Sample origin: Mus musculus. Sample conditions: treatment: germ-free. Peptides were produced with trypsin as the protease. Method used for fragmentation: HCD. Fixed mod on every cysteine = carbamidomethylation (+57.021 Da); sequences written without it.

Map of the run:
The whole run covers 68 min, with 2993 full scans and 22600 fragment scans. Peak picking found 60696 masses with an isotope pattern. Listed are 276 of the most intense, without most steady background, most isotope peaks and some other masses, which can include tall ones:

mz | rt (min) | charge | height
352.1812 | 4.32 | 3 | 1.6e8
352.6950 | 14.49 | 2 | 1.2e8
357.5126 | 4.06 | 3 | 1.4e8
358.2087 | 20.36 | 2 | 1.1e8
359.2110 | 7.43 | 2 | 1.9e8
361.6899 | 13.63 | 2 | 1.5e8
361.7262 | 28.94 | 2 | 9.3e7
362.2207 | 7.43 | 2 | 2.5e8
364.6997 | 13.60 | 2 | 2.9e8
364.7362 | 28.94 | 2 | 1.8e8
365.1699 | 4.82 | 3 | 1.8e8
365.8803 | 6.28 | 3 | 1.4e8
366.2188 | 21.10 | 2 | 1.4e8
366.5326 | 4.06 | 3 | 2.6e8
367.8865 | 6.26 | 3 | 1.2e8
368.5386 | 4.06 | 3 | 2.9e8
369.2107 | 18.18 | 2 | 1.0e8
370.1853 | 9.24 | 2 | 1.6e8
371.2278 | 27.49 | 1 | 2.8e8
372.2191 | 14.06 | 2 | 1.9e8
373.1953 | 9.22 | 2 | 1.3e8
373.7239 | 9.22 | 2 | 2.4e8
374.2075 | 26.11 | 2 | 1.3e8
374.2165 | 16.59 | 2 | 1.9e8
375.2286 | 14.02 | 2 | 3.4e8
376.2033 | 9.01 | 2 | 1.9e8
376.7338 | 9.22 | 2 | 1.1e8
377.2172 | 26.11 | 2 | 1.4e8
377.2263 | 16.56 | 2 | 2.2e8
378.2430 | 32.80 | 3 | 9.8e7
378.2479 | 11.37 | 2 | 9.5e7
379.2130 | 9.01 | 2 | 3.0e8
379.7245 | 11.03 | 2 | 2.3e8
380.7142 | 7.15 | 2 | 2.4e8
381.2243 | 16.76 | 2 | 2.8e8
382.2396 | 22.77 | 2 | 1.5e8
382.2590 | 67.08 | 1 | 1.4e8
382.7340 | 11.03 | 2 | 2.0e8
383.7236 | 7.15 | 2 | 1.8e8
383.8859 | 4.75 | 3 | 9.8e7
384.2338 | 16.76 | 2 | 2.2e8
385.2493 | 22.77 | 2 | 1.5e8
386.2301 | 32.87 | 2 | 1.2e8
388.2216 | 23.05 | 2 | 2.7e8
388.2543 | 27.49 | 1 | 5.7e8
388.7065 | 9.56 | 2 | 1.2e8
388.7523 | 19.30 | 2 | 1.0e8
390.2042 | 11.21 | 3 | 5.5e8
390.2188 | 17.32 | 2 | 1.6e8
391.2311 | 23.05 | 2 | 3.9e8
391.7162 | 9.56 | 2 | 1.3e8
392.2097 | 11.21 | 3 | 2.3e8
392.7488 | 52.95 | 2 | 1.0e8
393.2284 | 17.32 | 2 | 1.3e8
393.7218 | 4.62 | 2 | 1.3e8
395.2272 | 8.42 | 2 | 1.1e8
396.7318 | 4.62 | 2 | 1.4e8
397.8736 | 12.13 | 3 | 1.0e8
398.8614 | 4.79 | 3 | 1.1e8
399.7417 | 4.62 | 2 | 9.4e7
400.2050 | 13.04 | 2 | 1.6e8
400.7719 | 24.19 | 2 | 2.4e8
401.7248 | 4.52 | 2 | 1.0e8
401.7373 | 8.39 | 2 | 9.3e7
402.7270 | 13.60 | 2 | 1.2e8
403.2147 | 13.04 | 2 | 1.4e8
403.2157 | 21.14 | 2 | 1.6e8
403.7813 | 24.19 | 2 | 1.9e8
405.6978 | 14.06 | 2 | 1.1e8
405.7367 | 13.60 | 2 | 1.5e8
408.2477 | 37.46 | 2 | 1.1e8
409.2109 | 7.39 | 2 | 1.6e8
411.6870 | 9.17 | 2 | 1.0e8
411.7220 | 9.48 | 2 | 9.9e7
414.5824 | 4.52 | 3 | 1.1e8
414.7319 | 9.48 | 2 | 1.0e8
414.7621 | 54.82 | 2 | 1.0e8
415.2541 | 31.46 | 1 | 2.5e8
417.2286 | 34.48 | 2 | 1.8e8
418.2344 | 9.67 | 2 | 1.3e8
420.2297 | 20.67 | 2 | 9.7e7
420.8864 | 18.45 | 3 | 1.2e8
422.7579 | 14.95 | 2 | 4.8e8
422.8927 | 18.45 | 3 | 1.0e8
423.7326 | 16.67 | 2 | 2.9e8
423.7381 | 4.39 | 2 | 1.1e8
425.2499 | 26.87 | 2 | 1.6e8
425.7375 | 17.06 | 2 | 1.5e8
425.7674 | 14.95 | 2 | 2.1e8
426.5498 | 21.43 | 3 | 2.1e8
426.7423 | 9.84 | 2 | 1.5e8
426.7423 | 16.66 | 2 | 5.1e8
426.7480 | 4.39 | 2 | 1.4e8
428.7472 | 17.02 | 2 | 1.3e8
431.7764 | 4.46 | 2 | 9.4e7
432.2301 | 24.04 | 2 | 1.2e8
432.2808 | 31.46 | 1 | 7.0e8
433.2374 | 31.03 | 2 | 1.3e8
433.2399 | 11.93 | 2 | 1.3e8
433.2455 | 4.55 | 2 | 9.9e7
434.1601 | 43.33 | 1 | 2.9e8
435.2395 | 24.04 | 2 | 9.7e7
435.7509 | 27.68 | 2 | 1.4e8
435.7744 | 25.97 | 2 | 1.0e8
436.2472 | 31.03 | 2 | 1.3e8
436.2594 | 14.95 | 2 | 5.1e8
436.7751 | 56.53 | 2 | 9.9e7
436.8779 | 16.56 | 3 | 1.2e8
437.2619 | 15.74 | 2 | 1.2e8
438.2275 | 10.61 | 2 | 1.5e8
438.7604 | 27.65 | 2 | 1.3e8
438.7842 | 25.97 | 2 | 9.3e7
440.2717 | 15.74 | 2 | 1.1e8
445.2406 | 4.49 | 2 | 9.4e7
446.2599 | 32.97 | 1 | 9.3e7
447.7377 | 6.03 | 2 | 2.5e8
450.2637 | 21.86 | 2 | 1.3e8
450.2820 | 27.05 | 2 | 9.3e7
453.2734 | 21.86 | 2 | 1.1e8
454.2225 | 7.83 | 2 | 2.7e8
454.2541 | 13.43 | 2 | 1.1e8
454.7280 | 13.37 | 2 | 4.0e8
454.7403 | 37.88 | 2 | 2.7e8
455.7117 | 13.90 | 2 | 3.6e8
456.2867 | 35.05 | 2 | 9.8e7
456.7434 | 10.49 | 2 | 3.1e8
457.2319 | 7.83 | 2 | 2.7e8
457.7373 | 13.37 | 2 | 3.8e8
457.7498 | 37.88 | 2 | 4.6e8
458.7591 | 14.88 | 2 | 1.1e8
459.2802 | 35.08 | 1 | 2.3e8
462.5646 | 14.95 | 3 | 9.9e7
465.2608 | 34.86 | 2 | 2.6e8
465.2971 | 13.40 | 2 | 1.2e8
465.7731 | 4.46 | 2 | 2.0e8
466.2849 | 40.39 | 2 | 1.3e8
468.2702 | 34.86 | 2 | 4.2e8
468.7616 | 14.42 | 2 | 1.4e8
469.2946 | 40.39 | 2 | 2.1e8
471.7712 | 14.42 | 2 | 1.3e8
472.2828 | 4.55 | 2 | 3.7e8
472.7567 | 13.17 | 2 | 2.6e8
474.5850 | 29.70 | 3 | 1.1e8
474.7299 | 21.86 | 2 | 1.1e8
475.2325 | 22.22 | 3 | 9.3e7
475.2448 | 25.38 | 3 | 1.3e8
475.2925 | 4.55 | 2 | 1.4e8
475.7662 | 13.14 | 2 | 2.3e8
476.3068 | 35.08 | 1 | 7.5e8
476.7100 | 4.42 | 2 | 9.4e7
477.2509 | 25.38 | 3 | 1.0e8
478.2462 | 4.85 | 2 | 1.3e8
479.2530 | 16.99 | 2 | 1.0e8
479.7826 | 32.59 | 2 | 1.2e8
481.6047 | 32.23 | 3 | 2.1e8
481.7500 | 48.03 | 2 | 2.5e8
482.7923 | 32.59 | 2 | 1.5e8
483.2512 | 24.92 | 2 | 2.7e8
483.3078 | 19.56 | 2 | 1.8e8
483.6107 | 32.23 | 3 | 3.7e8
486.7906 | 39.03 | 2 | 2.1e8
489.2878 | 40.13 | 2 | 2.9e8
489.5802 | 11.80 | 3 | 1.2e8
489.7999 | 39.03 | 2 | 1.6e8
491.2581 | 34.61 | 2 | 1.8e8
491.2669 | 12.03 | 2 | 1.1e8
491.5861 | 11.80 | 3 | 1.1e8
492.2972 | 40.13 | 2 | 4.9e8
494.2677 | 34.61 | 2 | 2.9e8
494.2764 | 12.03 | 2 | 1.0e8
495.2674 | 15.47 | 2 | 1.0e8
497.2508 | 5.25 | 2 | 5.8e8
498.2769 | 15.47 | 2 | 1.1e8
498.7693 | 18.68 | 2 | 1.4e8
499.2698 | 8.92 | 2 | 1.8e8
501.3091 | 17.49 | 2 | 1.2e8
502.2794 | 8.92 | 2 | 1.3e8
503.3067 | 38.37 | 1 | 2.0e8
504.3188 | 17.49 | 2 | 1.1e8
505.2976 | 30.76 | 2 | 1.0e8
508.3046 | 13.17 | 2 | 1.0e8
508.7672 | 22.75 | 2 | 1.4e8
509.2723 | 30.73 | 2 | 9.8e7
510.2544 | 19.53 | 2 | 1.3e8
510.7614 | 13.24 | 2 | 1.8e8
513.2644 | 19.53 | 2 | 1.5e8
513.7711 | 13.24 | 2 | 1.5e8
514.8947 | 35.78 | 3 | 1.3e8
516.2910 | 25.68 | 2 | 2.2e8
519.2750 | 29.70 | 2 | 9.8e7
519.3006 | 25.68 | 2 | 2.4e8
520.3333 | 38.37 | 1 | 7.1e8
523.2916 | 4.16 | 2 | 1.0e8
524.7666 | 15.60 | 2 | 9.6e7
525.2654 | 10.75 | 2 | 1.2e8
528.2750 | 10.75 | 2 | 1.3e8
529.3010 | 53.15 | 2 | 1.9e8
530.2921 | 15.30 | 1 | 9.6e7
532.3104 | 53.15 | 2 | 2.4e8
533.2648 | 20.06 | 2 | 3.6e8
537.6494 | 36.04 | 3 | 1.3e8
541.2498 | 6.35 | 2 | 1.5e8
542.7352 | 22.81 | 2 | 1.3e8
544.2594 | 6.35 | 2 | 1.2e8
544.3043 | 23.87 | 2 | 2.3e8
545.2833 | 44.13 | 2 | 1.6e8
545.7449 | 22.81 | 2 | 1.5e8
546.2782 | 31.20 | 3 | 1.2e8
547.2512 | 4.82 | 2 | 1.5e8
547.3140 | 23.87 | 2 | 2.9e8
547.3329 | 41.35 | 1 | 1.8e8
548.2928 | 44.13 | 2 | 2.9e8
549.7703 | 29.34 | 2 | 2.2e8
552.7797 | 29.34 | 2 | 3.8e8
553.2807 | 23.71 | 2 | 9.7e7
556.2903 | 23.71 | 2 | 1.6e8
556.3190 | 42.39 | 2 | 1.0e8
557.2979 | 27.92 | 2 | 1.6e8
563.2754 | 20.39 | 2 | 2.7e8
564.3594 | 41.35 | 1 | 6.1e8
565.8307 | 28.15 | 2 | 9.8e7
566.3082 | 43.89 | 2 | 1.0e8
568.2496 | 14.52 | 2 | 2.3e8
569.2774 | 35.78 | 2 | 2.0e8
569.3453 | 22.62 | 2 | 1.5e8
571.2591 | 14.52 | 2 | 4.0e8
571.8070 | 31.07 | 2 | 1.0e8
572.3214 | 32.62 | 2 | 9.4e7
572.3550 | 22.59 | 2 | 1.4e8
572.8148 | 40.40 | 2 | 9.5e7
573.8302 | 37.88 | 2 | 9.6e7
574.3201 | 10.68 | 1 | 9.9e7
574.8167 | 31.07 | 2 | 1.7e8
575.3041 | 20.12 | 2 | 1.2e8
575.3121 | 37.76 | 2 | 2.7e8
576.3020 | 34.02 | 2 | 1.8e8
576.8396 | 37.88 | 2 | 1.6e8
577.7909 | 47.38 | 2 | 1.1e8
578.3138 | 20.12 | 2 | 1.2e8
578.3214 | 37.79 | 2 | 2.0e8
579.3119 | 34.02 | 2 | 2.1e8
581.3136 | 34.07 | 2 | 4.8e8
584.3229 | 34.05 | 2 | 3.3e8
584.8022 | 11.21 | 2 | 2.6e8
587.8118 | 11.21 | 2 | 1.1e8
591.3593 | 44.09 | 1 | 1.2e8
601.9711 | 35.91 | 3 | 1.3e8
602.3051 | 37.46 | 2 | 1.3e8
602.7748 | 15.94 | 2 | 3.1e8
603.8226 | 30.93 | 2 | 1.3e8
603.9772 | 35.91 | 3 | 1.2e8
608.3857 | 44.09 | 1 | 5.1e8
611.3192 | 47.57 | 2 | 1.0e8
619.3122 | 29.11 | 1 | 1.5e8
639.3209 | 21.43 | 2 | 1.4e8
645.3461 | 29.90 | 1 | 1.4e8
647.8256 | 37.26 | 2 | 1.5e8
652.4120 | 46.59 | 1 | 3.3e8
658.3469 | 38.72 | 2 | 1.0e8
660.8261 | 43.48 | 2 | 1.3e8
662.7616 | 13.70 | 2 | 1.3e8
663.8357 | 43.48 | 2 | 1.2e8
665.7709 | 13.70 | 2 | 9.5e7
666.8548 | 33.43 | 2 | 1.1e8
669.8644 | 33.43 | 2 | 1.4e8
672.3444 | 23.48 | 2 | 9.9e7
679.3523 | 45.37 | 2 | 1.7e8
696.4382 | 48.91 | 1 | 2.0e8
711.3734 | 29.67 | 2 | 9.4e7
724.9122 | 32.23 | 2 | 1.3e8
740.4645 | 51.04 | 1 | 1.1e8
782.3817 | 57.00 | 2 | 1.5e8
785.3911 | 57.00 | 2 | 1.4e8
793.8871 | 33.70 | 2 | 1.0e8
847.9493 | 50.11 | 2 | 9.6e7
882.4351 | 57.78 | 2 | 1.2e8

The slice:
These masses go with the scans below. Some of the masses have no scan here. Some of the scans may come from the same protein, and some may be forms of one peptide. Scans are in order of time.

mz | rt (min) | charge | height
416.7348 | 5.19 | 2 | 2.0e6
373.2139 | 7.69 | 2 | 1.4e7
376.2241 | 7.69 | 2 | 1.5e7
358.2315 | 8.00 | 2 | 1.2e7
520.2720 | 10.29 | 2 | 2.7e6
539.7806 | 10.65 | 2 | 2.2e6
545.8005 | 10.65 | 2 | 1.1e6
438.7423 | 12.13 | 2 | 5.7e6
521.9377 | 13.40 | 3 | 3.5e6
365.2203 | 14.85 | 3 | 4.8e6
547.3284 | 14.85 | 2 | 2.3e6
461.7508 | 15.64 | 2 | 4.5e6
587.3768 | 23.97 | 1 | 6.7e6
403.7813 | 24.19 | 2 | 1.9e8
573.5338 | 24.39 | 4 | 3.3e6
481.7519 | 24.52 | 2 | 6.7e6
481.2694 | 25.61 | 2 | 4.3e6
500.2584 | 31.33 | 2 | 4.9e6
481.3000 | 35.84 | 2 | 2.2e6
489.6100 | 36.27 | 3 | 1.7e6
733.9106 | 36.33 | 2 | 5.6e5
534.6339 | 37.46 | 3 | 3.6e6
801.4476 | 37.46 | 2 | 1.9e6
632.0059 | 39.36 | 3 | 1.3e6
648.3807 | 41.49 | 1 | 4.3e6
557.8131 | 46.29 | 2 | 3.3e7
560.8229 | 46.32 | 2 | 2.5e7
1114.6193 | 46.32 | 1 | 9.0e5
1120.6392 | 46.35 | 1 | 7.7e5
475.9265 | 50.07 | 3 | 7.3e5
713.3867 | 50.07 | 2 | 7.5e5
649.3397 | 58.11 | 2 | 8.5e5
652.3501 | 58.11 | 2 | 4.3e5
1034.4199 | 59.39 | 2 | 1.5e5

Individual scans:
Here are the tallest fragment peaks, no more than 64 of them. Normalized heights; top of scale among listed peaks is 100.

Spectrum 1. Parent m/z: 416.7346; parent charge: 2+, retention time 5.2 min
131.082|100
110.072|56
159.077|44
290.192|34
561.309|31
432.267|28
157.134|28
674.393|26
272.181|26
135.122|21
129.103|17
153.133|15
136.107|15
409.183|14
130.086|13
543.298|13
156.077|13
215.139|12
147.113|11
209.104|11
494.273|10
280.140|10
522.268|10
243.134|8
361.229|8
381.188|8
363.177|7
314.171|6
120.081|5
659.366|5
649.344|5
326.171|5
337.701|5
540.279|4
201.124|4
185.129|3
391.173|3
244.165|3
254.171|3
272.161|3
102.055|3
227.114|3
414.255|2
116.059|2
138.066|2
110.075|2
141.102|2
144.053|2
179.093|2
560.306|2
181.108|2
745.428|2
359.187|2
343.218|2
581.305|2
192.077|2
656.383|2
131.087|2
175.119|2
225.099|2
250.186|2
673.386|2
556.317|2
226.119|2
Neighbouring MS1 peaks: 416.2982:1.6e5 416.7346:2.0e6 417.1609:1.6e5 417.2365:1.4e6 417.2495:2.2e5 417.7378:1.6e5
Fragment matches:
- 153.13: y1
- 290.19: y2
- 361.23: y3
- 432.27: y4
- 561.31: y5
- 674.39: y6
- 337.70: y6²⁺
- 745.43: y7
- 159.08: b2
- 272.16: b3
- 135.12: y1-H2O
- 136.11: y1-NH3
- 272.18: y2-H2O
- 343.22: y3-H2O
- 414.26: y4-H2O
- 543.30: y5-H2O
- 656.38: y6-H2O
- 131.08: a2
- 244.17: a3
- 157.13: internal AL-CO
- 181.11: internal AH-CO
- 185.13: internal AL
- 209.10: internal AH
- 215.14: internal LE-CO
- 243.13: internal LE
- 280.14: internal AAH
- 314.17: internal ALE
- 409.18: internal EAAH
- 102.06: imm(E)
- 110.07: imm(H)
Candidate: SALEAAHK[Label:13C(6)]
Certainty: very high
Source protein: Alcohol dehydrogenase class-3 (Adh5, P28474)

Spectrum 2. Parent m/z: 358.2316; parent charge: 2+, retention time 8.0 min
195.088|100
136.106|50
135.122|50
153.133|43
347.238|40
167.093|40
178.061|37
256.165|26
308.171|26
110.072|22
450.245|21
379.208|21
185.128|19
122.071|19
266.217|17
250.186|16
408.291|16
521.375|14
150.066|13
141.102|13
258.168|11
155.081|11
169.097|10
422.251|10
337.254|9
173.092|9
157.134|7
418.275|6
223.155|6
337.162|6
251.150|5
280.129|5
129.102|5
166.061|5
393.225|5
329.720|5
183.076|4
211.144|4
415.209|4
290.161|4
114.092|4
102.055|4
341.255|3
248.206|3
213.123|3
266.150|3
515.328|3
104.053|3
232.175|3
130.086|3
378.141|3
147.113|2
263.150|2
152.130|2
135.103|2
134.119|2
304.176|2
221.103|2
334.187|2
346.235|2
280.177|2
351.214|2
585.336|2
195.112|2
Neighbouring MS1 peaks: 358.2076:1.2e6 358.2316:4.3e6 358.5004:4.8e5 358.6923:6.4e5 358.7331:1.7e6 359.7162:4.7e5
Fragment matches:
- 153.13: y1
- 266.22: y2
- 337.25: y3
- 408.29: y4
- 521.38: y5
- 329.72: y6²⁺
- 195.09: b2
- 308.17: b3
- 379.21: b4
- 450.25: b5
- 135.12: y1-H2O
- 136.11: y1-NH3
- 248.21: y2-H2O
- 290.16: b3-H2O
- 167.09: a2
- 280.18: a3
- 351.21: a4
- 422.25: a5
- 157.13: internal IA-CO
- 185.13: internal IA
- 223.16: internal HI-CO
- 251.15: internal HI
- 256.17: internal IAA
- 393.23: internal HIAA
- 110.07: imm(H)
Candidate: GHIAALK[Label:13C(6)]
Certainty: very high
Source protein: UDP-glucose 4-epimerase (Gale, Q8R059)

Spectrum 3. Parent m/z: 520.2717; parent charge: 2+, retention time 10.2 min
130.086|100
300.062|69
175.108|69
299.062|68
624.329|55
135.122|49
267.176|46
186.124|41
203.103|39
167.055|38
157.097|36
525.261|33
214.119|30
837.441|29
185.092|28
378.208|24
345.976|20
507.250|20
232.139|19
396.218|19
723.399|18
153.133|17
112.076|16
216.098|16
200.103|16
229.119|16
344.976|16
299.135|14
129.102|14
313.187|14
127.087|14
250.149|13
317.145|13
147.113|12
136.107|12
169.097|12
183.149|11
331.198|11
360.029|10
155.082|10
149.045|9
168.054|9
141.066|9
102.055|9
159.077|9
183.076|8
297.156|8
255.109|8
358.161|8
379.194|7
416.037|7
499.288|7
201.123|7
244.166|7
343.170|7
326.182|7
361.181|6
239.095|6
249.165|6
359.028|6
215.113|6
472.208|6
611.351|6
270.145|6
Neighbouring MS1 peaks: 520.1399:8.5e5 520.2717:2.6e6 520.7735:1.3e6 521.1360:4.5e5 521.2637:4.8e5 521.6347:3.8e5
Fragment matches:
- 153.13: y1
- 267.18: y2
- 396.22: y3
- 525.26: y4
- 624.33: y5
- 723.40: y6
- 837.44: y7
- 203.10: b2
- 317.15: b3
- 135.12: y1-H2O
- 136.11: y1-NH3
- 249.17: y2-H2O
- 250.15: y2-NH3
- 378.21: y3-H2O
- 379.19: y3-NH3
- 507.25: y4-H2O
- 185.09: b2-H2O
- 299.14: b3-H2O
- 175.11: a2
- 313.19: internal NVV
- 358.16: internal VEE
- 472.21: internal VEEN
- 102.06: imm(E)
Candidate: TTNVVEENK[Label:13C(6)]
Certainty: very high
Source protein: High mobility group nucleosome-binding domain-containing protein 5 (Hmgn5, Q9JL35)

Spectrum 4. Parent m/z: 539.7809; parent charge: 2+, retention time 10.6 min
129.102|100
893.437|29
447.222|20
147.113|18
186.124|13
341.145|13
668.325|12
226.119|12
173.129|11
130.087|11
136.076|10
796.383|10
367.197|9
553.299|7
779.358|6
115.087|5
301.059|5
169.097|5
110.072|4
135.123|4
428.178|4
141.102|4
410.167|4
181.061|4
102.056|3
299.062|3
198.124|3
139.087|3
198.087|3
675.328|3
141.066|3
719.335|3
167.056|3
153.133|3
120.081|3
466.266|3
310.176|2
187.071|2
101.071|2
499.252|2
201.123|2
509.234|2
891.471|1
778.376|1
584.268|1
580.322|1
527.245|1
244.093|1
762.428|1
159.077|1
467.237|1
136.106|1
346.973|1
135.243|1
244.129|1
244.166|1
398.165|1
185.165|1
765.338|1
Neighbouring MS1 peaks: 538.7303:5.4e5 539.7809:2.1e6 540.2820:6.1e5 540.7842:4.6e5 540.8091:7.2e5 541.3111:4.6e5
Fragment matches:
- 147.11: y1
- 310.18: y2
- 367.20: y3
- 466.27: y4
- 553.30: y5
- 668.33: y6
- 796.38: y7
- 893.44: y8
- 447.22: y8²⁺
- 186.12: b2
- 129.10: y1-H2O
- 130.09: y1-NH3
- 778.38: y7-H2O
- 779.36: y7-NH3
- 169.10: b2-NH3
- 509.23: b5-NH3
- 198.12: internal PQ-CO
- 226.12: internal PQ
- 244.09: internal QD
- 244.13: internal SVG
- 341.15: internal PQD
- 428.18: internal PQDS
- 527.25: internal PQDSV
- 584.27: internal PQDSVG
- 101.07: imm(Q)
- 136.08: imm(Y)
Candidate: GKPQDSVGYK
Certainty: very high
Source protein: Microsomal triglyceride transfer protein large subunit (Mttp, O08601)

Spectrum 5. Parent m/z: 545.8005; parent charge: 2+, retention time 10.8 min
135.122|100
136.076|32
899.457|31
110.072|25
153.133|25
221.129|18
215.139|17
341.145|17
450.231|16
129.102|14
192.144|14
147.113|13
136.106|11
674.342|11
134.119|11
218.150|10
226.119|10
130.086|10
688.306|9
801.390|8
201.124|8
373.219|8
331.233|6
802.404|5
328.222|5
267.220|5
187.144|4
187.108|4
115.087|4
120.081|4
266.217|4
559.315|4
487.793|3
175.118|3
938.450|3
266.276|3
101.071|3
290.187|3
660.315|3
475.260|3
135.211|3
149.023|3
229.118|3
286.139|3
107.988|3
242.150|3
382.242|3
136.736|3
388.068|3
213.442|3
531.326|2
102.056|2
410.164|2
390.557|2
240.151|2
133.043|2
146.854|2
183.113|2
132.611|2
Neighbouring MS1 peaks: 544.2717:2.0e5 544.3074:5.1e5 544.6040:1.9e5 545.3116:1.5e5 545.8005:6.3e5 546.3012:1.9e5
Fragment matches:
- 153.13: y1
- 373.22: y3
- 559.32: y5
- 674.34: y6
- 802.40: y7
- 899.46: y8
- 450.23: y8²⁺
- 192.14: b2
- 135.12: y1-H2O
- 136.11: y1-NH3
- 175.12: b2-NH3
- 341.15: internal PQD
- 475.26: internal K[Label:13C(6)]PQD
- 101.07: imm(Q)
- 136.08: imm(Y)
Candidate: GK[Label:13C(6)]PQDSVGYK[Label:13C(6)]
Certainty: very high
Source protein: Microsomal triglyceride transfer protein large subunit (Mttp, O08601)

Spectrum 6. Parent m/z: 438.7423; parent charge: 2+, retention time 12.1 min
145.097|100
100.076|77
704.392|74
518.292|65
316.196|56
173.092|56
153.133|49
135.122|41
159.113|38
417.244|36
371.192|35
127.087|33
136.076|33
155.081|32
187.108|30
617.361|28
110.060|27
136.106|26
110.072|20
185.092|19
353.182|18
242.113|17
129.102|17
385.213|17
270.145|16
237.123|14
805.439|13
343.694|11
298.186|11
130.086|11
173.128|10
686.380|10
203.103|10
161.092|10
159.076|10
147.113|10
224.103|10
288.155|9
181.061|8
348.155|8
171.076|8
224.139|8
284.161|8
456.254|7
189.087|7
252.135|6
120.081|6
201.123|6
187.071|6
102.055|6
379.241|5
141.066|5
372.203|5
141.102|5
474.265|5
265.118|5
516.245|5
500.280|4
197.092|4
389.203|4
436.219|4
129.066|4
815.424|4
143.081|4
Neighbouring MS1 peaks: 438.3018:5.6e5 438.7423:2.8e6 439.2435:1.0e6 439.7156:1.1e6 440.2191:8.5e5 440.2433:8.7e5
Fragment matches:
- 153.13: y1
- 316.20: y2
- 417.24: y3
- 518.29: y4
- 617.36: y5
- 704.39: y6
- 805.44: y7
- 173.09: b2
- 135.12: y1-H2O
- 136.11: y1-NH3
- 298.19: y2-H2O
- 500.28: y4-H2O
- 686.38: y6-H2O
- 343.69: y6-H2O²⁺
- 155.08: b2-H2O
- 242.11: b3-H2O
- 145.10: a2
- 159.11: internal SV-CO
- 161.09: internal TS-CO
- 171.08: internal TS-H2O
- 173.13: internal VT-CO
- 185.09: internal TT-H2O
- 187.11: internal SV
- 189.09: internal TS
- 201.12: internal VT
- 203.10: internal TT
- 237.12: internal TY-CO
- 265.12: internal TY
- 270.15: internal TSV-H2O
- 288.16: internal TSV
- 389.20: internal TSVT
- 136.08: imm(Y)
Candidate: ATSVTTYK[Label:13C(6)]
Certainty: very high
Source protein: Microsomal triglyceride transfer protein large subunit (Mttp, O08601)

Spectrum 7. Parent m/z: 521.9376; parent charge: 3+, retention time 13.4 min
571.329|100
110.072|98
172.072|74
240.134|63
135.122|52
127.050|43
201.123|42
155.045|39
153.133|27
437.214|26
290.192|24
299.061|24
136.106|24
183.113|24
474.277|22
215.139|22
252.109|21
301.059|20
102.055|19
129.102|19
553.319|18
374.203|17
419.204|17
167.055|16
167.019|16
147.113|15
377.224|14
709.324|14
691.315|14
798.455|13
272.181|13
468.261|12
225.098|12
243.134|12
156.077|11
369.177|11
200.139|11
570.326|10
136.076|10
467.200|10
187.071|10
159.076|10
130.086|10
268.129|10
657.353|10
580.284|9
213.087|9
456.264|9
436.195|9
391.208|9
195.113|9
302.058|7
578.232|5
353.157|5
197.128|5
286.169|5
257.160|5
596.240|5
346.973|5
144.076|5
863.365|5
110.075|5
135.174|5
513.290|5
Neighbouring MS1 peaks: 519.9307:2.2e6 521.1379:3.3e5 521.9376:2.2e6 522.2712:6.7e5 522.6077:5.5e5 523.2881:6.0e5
Fragment matches:
- 153.13: y1
- 290.19: y2
- 377.22: y3
- 474.28: y4
- 571.33: y5
- 286.17: y5²⁺
- 798.46: y7
- 468.26: y8²⁺
- 172.07: b2
- 135.12: y1-H2O
- 136.11: y1-NH3
- 272.18: y2-H2O
- 456.26: y4-H2O
- 553.32: y5-H2O
- 155.05: b2-NH3
- 268.13: b3-NH3
- 863.37: b8-NH3
- 144.08: a2
- 257.16: a3
- 195.11: internal PP
- 215.14: internal IE-CO
- 225.10: internal SH
- 243.13: internal IE
- 252.11: internal NH
- 353.16: internal TNH
- 419.20: internal PPSH
- 467.20: internal TNHN
- 102.06: imm(E)
- 110.07: imm(H)
Candidate: GNIETNHNLPPSHK[Label:13C(6)]
Certainty: very high
Source protein: Isocitrate dehydrogenase [NAD] subunit gamma 1, mitochondrial (Idh3g, P70404)

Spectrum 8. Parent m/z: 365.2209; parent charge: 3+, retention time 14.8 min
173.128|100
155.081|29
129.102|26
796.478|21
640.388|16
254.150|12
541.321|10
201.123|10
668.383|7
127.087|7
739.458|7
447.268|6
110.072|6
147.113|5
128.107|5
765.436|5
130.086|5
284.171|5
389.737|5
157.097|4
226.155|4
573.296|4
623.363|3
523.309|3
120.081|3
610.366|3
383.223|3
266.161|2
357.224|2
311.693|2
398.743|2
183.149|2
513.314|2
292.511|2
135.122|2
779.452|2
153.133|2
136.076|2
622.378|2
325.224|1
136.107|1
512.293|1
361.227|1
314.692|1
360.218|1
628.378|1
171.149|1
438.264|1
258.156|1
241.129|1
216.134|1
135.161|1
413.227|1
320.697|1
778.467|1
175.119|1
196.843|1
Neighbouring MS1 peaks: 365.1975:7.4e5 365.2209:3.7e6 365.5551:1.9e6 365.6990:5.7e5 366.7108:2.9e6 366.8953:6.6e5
Fragment matches:
- 147.11: y1
- 284.17: y2
- 541.32: y4
- 640.39: y5
- 320.70: y5²⁺
- 739.46: y6
- 796.48: y7
- 398.74: y7²⁺
- 447.27: y8²⁺
- 201.12: b2
- 129.10: y1-H2O
- 130.09: y1-NH3
- 266.16: y2-H2O
- 523.31: y4-H2O
- 622.38: y5-H2O
- 623.36: y5-NH3
- 311.69: y5-H2O²⁺
- 361.23: y6-H2O²⁺
- 778.47: y7-H2O
- 779.45: y7-NH3
- 389.74: y7-H2O²⁺
- 438.26: y8-H2O²⁺
- 173.13: a2
- 127.09: internal PG-CO
- 155.08: internal PG
- 157.10: internal GV
- 254.15: internal PGV
- 258.16: internal TR
- 357.22: internal VTR
- 610.37: internal PGVVTR
- 110.07: imm(H)
Candidate: SLPGVVTRHK
Certainty: very high
Source protein: Isocitrate dehydrogenase [NAD] subunit gamma 1, mitochondrial (Idh3g, P70404)

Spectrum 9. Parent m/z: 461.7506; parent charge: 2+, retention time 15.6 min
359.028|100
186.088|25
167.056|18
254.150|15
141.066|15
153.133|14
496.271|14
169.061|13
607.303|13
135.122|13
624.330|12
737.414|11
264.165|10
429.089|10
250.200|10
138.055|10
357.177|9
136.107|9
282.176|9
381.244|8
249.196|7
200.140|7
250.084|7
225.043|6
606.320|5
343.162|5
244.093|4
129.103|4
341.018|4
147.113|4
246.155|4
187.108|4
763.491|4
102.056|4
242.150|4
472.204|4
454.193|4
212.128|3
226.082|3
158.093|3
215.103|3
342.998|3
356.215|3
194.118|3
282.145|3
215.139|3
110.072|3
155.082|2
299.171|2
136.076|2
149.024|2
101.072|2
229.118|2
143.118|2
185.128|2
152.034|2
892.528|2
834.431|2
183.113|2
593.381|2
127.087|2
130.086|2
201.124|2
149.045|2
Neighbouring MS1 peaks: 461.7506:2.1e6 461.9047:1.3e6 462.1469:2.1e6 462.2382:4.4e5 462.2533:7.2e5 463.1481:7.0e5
Fragment matches:
- 153.13: y1
- 282.18: y2
- 381.24: y3
- 496.27: y4
- 624.33: y5
- 737.41: y6
- 186.09: b2
- 299.17: b3
- 135.12: y1-H2O
- 136.11: y1-NH3
- 264.17: y2-H2O
- 606.32: y5-H2O
- 607.30: y5-NH3
- 834.43: y7-NH3
- 169.06: b2-NH3
- 282.15: b3-NH3
- 158.09: a2
- 343.16: internal QDV
- 357.18: internal IQD
- 472.20: internal QDVE
- 101.07: imm(Q)
- 102.06: imm(E)
Candidate: ANIQDVEK[Label:13C(6)]
Certainty: very high
Source protein: High mobility group nucleosome-binding domain-containing protein 5 (Hmgn5, Q9JL35)

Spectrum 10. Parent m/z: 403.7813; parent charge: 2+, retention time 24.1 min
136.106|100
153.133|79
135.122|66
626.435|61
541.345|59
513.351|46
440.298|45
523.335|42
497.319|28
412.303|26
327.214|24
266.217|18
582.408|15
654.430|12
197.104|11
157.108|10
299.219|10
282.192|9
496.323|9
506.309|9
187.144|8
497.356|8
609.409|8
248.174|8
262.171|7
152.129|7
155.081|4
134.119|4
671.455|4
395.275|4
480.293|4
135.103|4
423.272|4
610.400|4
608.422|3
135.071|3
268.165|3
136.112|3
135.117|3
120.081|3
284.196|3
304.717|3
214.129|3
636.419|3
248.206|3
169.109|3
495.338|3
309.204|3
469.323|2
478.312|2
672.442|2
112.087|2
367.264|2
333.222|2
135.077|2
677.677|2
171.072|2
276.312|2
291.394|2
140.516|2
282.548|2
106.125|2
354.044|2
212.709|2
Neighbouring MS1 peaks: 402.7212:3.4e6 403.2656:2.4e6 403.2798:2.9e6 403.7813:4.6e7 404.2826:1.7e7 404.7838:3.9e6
Fragment matches:
- 153.13: y1
- 266.22: y2
- 367.26: y3
- 672.44: y6
- 440.30: b4
- 541.35: b5
- 654.43: b6
- 135.12: y1-H2O
- 136.11: y1-NH3
- 248.21: y2-H2O
- 423.27: b4-NH3
- 523.34: b5-H2O
- 262.17: b5-H2O²⁺
- 636.42: b6-H2O
- 412.30: a4
- 513.35: a5
- 626.44: a6
- 395.28: precursor-NH3²⁺
Candidate: K[Label:13C(6)]NK[Label:13C(6)]GTLK[Label:13C(6)]
Certainty: moderate
Source protein: LINE-1 type transposase domain-containing protein 1 (L1td1, Q587J6), if the peptide is right

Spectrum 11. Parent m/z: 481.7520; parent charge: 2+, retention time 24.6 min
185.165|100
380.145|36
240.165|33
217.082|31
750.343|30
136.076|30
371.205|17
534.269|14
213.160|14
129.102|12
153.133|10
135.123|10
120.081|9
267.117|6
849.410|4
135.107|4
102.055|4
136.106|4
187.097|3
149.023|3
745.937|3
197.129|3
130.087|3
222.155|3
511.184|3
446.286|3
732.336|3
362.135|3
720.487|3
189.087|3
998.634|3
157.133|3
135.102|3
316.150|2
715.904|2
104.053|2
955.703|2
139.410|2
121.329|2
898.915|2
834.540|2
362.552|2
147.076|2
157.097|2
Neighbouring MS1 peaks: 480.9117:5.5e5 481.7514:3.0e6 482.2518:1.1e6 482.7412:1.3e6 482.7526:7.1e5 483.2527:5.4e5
Fragment matches:
- 153.13: y1
- 240.17: y2
- 371.21: y3
- 534.27: y4
- 750.34: y6
- 849.41: y7
- 213.16: b2
- 135.12: y1-H2O
- 136.11: y1-NH3
- 222.16: y2-H2O
- 732.34: y6-H2O
- 185.17: a2
- 189.09: internal SE-CO
- 217.08: internal SE
- 316.15: internal VSE
- 362.14: internal SEY-H2O
- 380.15: internal SEY
- 511.18: internal SEYM
- 102.06: imm(E)
- 104.05: imm(M)
- 136.08: imm(Y)
Candidate: LVSEYMSK[Label:13C(6)]
Certainty: very high
Source protein: Alcohol dehydrogenase class-3 (Adh5, P28474)

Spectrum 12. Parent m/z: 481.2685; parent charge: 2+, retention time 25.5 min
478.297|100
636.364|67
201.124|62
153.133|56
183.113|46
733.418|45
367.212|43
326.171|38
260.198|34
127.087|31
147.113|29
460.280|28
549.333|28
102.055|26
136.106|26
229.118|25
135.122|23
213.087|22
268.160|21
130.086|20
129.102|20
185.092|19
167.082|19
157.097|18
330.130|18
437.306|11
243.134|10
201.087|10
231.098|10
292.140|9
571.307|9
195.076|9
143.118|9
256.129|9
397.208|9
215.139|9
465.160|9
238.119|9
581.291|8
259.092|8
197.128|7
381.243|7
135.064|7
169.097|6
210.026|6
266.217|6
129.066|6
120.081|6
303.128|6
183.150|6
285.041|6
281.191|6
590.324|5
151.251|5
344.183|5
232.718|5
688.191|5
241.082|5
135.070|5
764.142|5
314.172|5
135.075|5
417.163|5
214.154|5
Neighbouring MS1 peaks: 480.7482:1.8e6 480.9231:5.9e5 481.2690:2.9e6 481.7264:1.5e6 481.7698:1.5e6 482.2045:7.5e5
Fragment matches:
- 153.13: y1
- 268.16: y2
- 381.24: y3
- 478.30: y4
- 549.33: y5
- 636.36: y6
- 733.42: y7
- 367.21: y7²⁺
- 229.12: b2
- 326.17: b3
- 581.29: b6
- 135.12: y1-H2O
- 136.11: y1-NH3
- 201.12: a2
- 157.10: internal PS-CO
- 167.08: internal PS-H2O
- 169.10: internal AP
- 185.09: internal PS
- 213.09: internal DP
- 238.12: internal PSA-H2O
- 256.13: internal PSA
- 397.21: internal APLD
Candidate: IDPSAPLDK[Label:13C(6)]
Certainty: very high
Source protein: Alcohol dehydrogenase class-3 (Adh5, P28474)

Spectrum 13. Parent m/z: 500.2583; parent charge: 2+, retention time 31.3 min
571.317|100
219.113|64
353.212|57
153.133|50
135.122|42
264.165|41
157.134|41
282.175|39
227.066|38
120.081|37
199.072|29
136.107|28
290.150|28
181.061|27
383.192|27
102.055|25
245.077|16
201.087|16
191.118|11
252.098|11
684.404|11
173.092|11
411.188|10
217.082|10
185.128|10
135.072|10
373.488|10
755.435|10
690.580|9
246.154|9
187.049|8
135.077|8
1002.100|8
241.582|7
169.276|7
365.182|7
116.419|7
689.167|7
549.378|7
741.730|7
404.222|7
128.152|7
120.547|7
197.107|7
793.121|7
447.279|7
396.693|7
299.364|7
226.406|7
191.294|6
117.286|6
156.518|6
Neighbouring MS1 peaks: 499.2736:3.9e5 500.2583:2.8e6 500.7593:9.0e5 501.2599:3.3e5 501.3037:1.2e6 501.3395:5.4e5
Fragment matches:
- 153.13: y1
- 282.18: y2
- 353.21: y3
- 571.32: y5
- 684.40: y6
- 755.44: y7
- 245.08: b2
- 135.12: y1-H2O
- 136.11: y1-NH3
- 264.17: y2-H2O
- 227.07: b2-H2O
- 411.19: b4-H2O
- 102.06: a1
- 217.08: a2
- 157.13: internal AI-CO
- 173.09: internal AE-CO
- 185.13: internal AI
- 191.12: internal AF-CO
- 201.09: internal AE
- 219.11: internal AF
- 290.15: internal AFA
- 120.08: imm(F)
Candidate: EDAIAFAEK[Label:13C(6)]
Certainty: very high
Source protein: NADH dehydrogenase [ubiquinone] iron-sulfur protein 4, mitochondrial (Ndufs4, Q9CXZ1)

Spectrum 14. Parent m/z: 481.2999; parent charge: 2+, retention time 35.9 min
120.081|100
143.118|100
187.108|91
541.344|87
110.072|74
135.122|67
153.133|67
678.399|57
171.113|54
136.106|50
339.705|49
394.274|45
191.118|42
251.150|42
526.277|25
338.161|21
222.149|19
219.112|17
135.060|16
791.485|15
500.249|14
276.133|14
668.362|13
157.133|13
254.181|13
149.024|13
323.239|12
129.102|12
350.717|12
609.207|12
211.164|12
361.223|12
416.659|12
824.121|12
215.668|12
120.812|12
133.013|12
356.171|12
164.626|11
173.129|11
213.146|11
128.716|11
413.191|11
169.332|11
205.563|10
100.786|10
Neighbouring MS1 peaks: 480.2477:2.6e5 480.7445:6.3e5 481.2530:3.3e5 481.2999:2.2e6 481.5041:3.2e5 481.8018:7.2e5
Fragment matches:
- 153.13: y1
- 323.24: y3
- 394.27: y4
- 541.34: y5
- 678.40: y6
- 339.71: y6²⁺
- 791.49: y7
- 171.11: b2
- 135.12: y1-H2O
- 136.11: y1-NH3
- 143.12: a2
- 191.12: internal FA-CO
- 219.11: internal FA
- 251.15: internal IH
- 276.13: internal FAG
- 356.17: internal HFA
- 413.19: internal HFAG
- 110.07: imm(H)
- 120.08: imm(F)
Candidate: AVIHFAGLK[Label:13C(6)]
Certainty: very high
Source protein: UDP-glucose 4-epimerase (Gale, Q8R059)

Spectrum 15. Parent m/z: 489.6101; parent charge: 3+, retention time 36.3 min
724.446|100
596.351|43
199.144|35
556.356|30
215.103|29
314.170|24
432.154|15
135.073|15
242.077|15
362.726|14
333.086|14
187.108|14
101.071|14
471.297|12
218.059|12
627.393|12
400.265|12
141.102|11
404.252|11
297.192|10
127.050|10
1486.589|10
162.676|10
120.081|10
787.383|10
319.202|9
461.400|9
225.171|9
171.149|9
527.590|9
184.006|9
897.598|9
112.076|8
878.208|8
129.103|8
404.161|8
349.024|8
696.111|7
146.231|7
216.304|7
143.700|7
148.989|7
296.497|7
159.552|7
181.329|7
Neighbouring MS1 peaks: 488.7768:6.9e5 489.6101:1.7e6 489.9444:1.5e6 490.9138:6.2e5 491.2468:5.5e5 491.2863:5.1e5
Fragment matches:
- 400.27: y3
- 556.36: y5
- 627.39: y6
- 724.45: y7
- 362.73: y7²⁺
- 218.06: b2
- 333.09: b3
- 432.15: b4
- 129.10: y1-H2O
- 404.16: a4
- 314.17: internal DVV
Candidate: GCDVVVIPAGVPRK
Certainty: very high
Source protein: Malate dehydrogenase, mitochondrial (Mdh2, P08249)

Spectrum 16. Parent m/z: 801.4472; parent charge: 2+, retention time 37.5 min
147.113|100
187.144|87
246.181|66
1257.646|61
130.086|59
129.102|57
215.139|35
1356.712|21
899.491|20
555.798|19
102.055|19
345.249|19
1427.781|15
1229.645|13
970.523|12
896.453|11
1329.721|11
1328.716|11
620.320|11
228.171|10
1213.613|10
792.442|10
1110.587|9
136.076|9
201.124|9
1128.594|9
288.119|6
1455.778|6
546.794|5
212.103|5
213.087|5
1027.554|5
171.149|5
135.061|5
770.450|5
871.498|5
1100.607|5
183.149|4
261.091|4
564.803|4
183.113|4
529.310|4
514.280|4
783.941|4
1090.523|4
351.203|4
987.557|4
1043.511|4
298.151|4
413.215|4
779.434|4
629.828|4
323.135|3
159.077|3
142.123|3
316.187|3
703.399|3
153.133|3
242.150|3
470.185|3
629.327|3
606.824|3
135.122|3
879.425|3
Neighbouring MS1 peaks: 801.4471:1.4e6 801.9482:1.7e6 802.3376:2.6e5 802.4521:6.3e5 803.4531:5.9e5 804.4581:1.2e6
Fragment matches:
- 147.11: y1
- 246.18: y2
- 345.25: y3
- 703.40: y7
- 215.14: b2
- 316.19: b3
- 529.31: b5
- 770.45: b7
- 899.49: b8
- 970.52: b9
- 1027.55: b10
- 514.28: b10²⁺
- 1128.59: b11
- 564.80: b11²⁺
- 1257.65: b12
- 629.33: b12²⁺
- 1356.71: b13
- 1455.78: b14
- 129.10: y1-H2O
- 130.09: y1-NH3
- 228.17: y2-H2O
- 1110.59: b11-H2O
- 555.80: b11-H2O²⁺
- 620.32: b12-H2O²⁺
- 187.14: a2
- 871.50: a8
- 1100.61: a11
- 1229.65: a12
- 1328.72: a13
- 1427.78: a14
- 792.44: precursor-H2O²⁺
- 159.08: internal TG
- 242.15: internal IQ
- 288.12: internal GTE
- 102.06: imm(E)
- 629.83: b12²⁺ iso1
- 1329.72: a13 iso1
Candidate: TLTGRIQEAGTEVVK
Certainty: very high
Source protein: Malate dehydrogenase, mitochondrial (Mdh2, P08249)

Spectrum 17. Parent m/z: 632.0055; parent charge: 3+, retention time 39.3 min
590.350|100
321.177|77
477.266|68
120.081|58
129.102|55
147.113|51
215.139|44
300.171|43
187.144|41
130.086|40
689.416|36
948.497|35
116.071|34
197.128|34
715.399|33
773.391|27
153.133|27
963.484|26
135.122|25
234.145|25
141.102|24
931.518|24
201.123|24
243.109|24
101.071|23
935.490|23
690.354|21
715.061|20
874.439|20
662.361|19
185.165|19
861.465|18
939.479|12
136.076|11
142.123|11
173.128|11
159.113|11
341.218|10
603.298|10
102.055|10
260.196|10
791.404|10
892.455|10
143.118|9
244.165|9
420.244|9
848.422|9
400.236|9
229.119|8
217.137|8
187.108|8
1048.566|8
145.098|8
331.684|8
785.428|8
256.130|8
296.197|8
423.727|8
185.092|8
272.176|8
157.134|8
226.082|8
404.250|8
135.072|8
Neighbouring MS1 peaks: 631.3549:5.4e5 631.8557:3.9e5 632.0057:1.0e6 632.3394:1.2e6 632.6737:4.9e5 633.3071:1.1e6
Fragment matches:
- 147.11: y1
- 234.15: y2
- 321.18: y3
- 420.24: y4
- 477.27: y5
- 590.35: y6
- 689.42: y7
- 931.52: y9
- 690.35: b6
- 791.40: b7
- 892.46: b8
- 963.48: b9
- 603.30: b11²⁺
- 129.10: y1-H2O
- 130.09: y1-NH3
- 400.24: y8-H2O²⁺
- 773.39: b7-H2O
- 215.14: a2
- 662.36: a6
- 935.49: a9
- 159.11: internal VS-CO
- 187.11: internal VS
- 243.11: internal NQ
- 341.22: internal QVL
- 101.07: imm(Q)
- 102.06: imm(E)
- 120.08: imm(F)
Candidate: IERSGFTTANQVLGVSSK
Certainty: very high
Source protein: Microsomal triglyceride transfer protein large subunit (Mttp, O08601)

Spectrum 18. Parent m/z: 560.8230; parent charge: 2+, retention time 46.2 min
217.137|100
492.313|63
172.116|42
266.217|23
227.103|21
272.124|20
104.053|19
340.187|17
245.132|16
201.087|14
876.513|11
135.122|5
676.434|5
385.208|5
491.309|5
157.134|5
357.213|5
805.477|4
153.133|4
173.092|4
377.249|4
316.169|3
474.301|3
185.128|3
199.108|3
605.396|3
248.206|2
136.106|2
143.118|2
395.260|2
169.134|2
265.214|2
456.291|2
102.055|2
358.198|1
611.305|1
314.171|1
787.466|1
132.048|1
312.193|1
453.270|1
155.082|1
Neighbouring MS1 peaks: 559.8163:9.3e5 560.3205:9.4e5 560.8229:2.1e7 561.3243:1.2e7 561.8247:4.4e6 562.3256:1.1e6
Fragment matches:
- 153.13: y1
- 266.22: y2
- 395.26: y3
- 492.31: y4
- 605.40: y5
- 676.43: y6
- 805.48: y7
- 876.51: y8
- 245.13: b2
- 316.17: b3
- 135.12: y1-H2O
- 136.11: y1-NH3
- 248.21: y2-H2O
- 377.25: y3-H2O
- 474.30: y4-H2O
- 787.47: y7-H2O
- 217.14: a2
- 157.13: internal IA-CO
- 173.09: internal AE-CO
- 185.13: internal IA
- 199.11: internal PE-CO
- 201.09: internal AE
- 227.10: internal PE
- 272.12: internal AEA
- 314.17: internal IAE
- 340.19: internal IPE
- 385.21: internal IAEA
- 453.27: internal IPEL
- 102.06: imm(E)
- 104.05: imm(M)
Candidate: MIAEAIPELK[Label:13C(6)]
Certainty: very high
Source protein: Malate dehydrogenase, mitochondrial (Mdh2, P08249)

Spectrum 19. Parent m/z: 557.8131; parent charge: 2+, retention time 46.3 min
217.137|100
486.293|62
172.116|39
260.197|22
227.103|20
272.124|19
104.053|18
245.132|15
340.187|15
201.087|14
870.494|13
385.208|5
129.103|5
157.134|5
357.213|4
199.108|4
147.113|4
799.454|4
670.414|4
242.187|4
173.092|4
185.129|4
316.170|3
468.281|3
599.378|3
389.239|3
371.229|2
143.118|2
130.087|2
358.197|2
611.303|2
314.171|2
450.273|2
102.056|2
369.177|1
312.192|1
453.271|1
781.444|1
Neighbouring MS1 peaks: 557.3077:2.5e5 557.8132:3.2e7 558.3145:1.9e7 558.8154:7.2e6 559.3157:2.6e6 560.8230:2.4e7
Against scan 18, the neutral mass is about 6.02 Da lighter. Shared peaks include that scan's b2 and b3. Moved by the same mass: scan 18's y1 to 147.11, y2 to 260.20, y3 to 389.24, y4 to 486.29, y5 to 599.38.
Fragment matches:
- 147.11: y1
- 260.20: y2
- 389.24: y3
- 486.29: y4
- 599.38: y5
- 670.41: y6
- 799.45: y7
- 870.49: y8
- 245.13: b2
- 316.17: b3
- 129.10: y1-H2O
- 130.09: y1-NH3
- 242.19: y2-H2O
- 371.23: y3-H2O
- 468.28: y4-H2O
- 781.44: y7-H2O
- 217.14: a2
- 157.13: internal IA-CO
- 173.09: internal AE-CO
- 185.13: internal IA
- 199.11: internal PE-CO
- 201.09: internal AE
- 227.10: internal PE
- 272.12: internal AEA
- 314.17: internal IAE
- 340.19: internal IPE
- 385.21: internal IAEA
- 453.27: internal IPEL
- 102.06: imm(E)
- 104.05: imm(M)
Candidate: MIAEAIPELK
Certainty: very high
Source protein: Malate dehydrogenase, mitochondrial (Mdh2, P08249)

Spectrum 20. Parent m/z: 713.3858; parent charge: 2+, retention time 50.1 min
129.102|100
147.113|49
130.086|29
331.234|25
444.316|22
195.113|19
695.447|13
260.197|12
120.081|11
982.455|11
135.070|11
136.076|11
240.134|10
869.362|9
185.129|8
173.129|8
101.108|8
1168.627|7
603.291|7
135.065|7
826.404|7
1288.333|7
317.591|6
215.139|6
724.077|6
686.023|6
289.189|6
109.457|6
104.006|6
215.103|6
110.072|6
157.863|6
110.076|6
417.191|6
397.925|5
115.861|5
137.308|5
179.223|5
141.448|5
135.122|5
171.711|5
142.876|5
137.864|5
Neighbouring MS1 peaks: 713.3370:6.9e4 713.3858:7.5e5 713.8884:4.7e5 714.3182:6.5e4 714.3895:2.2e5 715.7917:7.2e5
Fragment matches:
- 147.11: y1
- 260.20: y2
- 331.23: y3
- 444.32: y4
- 1168.63: y10
- 869.36: b7
- 982.46: b8
- 129.10: y1-H2O
- 130.09: y1-NH3
- 240.13: b2-H2O
- 101.11: a1
- 136.08: imm(Y)
Candidate: KEDTTMYLLALK
Certainty: very high
Source protein: Microsomal triglyceride transfer protein large subunit (Mttp, O08601)

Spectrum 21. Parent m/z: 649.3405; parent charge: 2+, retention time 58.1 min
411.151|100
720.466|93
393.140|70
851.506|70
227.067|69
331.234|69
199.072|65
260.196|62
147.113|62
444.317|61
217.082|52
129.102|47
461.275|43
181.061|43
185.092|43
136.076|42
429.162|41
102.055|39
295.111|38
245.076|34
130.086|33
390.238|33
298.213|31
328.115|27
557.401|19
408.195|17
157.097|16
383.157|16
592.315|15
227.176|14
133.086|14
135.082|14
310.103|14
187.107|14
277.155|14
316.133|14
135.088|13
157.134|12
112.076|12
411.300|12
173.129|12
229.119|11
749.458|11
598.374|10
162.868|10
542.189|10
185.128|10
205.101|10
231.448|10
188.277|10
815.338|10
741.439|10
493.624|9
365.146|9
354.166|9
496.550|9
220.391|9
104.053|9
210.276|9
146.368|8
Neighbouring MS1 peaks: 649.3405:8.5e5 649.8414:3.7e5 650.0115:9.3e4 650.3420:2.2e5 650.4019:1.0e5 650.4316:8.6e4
Against scan 20, this peptide measures about 128.09 Da lighter. The peaks in common include that scan's y1, y2, y3 and y4.
Fragment matches:
- 147.11: y1
- 260.20: y2
- 331.23: y3
- 444.32: y4
- 557.40: y5
- 720.47: y6
- 851.51: y7
- 245.08: b2
- 129.10: y1-H2O
- 130.09: y1-NH3
- 227.07: b2-H2O
- 328.12: b3-H2O
- 429.16: b4-H2O
- 102.06: a1
- 217.08: a2
- 157.13: internal LA-CO
- 185.13: internal LA
- 227.18: internal LL
- 277.16: internal YL
- 295.11: internal MY
- 298.21: internal LLA
- 390.24: internal YLL
- 408.20: internal MYL
- 461.28: internal YLLA
- 104.05: imm(M)
- 136.08: imm(Y)
Candidate: EDTTMYLLALK
Certainty: very high
Source protein: Microsomal triglyceride transfer protein large subunit (Mttp, O08601)

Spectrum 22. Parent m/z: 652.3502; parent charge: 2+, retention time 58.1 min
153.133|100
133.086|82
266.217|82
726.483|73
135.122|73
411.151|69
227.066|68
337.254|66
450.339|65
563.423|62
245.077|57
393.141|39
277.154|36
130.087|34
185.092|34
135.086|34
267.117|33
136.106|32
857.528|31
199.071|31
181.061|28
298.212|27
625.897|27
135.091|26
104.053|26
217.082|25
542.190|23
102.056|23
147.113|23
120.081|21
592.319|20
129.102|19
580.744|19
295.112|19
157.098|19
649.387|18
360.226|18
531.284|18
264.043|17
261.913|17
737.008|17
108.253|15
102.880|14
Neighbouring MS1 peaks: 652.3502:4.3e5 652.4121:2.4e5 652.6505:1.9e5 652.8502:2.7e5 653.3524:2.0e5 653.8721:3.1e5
Compared with scan 21, the neutral mass is about 6.02 Da heavier. The peaks in common include that scan's b2. Moved by the same mass: scan 21's y1 to 153.13, y2 to 266.22, y3 to 337.25, y4 to 450.34, y5 to 563.42.
Fragment matches:
- 153.13: y1
- 266.22: y2
- 337.25: y3
- 450.34: y4
- 563.42: y5
- 726.48: y6
- 857.53: y7
- 245.08: b2
- 135.12: y1-H2O
- 136.11: y1-NH3
- 227.07: b2-H2O
- 102.06: a1
- 217.08: a2
- 267.12: internal MY-CO
- 277.15: internal YL
- 295.11: internal MY
- 298.21: internal LLA
- 104.05: imm(M)
Candidate: EDTTMYLLALK[Label:13C(6)]
Certainty: very high
Source protein: Microsomal triglyceride transfer protein large subunit (Mttp, O08601)

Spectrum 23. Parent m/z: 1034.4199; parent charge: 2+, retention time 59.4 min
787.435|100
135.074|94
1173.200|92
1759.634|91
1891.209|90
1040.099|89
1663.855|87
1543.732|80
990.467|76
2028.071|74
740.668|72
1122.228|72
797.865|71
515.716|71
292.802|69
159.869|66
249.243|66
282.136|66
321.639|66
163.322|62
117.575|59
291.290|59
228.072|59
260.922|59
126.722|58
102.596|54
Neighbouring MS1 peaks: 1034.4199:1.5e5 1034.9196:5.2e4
Fragment matches: nothing assigned
Candidate: no peptide assigned

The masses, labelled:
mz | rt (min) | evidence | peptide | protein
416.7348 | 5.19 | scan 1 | SALEAAHK[Label:13C(6)] | Adh5
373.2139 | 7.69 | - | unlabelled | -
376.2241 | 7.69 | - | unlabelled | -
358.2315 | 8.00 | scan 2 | GHIAALK[Label:13C(6)] | Gale
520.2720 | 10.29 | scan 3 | TTNVVEENK[Label:13C(6)] | Hmgn5
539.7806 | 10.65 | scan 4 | GKPQDSVGYK | Mttp
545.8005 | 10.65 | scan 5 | GK[Label:13C(6)]PQDSVGYK[Label:13C(6)] | Mttp
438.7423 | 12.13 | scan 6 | ATSVTTYK[Label:13C(6)] | Mttp
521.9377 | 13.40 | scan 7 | GNIETNHNLPPSHK[Label:13C(6)] | Idh3g
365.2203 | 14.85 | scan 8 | SLPGVVTRHK | Idh3g
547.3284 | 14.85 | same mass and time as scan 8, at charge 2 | SLPGVVTRHK | Idh3g
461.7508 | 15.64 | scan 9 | ANIQDVEK[Label:13C(6)] | Hmgn5
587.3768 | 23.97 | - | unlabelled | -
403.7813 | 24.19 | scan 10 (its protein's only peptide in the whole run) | K[Label:13C(6)]NK[Label:13C(6)]GTLK[Label:13C(6)] (uncertain) | L1td1, if the peptide is right (rests on one peptide)
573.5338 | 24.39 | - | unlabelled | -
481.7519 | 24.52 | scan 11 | LVSEYMSK[Label:13C(6)] | Adh5
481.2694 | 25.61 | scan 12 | IDPSAPLDK[Label:13C(6)] | Adh5
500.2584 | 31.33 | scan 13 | EDAIAFAEK[Label:13C(6)] | Ndufs4
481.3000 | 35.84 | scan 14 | AVIHFAGLK[Label:13C(6)] | Gale
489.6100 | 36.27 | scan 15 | GCDVVVIPAGVPRK | Mdh2
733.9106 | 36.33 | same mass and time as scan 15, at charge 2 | GCDVVVIPAGVPRK | Mdh2
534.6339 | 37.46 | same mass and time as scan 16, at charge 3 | TLTGRIQEAGTEVVK | Mdh2
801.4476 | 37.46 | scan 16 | TLTGRIQEAGTEVVK | Mdh2
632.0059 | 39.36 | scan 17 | IERSGFTTANQVLGVSSK | Mttp
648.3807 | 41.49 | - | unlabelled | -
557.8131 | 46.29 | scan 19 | MIAEAIPELK | Mdh2
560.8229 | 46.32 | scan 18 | MIAEAIPELK[Label:13C(6)] | Mdh2
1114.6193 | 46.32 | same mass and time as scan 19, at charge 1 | MIAEAIPELK | Mdh2
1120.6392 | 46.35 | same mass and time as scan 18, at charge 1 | MIAEAIPELK[Label:13C(6)] | Mdh2
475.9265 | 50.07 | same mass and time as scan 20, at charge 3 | KEDTTMYLLALK | Mttp
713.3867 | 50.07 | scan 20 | KEDTTMYLLALK | Mttp
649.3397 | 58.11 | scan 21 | EDTTMYLLALK | Mttp
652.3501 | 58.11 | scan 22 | EDTTMYLLALK[Label:13C(6)] | Mttp
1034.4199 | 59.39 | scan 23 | unlabelled | -

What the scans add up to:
- Scans 1, 11 and 12: 3 peptides of Alcohol dehydrogenase class-3 (Adh5, P28474). These scans cover residues 160-168, 277-284 and 331-338 of its 374 residues.
- Scans 2 and 14: 2 peptides of UDP-glucose 4-epimerase (Gale, Q8R059). These scans cover residues 83-91 and 249-255 of its 347 residues.
- Scans 3 and 9: 2 peptides of High mobility group nucleosome-binding domain-containing protein 5 (Hmgn5, Q9JL35). These scans cover residues 45-53 and 127-134 of its 406 residues.
- Scans 4, 5, 6, 17, 20, 21 and 22: 5 peptides of Microsomal triglyceride transfer protein large subunit (Mttp, O08601). These scans cover residues 49-58, 196-221 and 467-478 of its 894 residues.
- Scans 7 and 8: 2 peptides of Isocitrate dehydrogenase [NAD] subunit gamma 1, mitochondrial (Idh3g, P70404). These scans cover residues 116-129 and 150-159 of its 393 residues.
- Scans 15, 16, 18 and 19: 3 peptides of Malate dehydrogenase, mitochondrial (Mdh2, P08249). These scans cover residues 92-105, 225-239 and 315-324 of its 338 residues.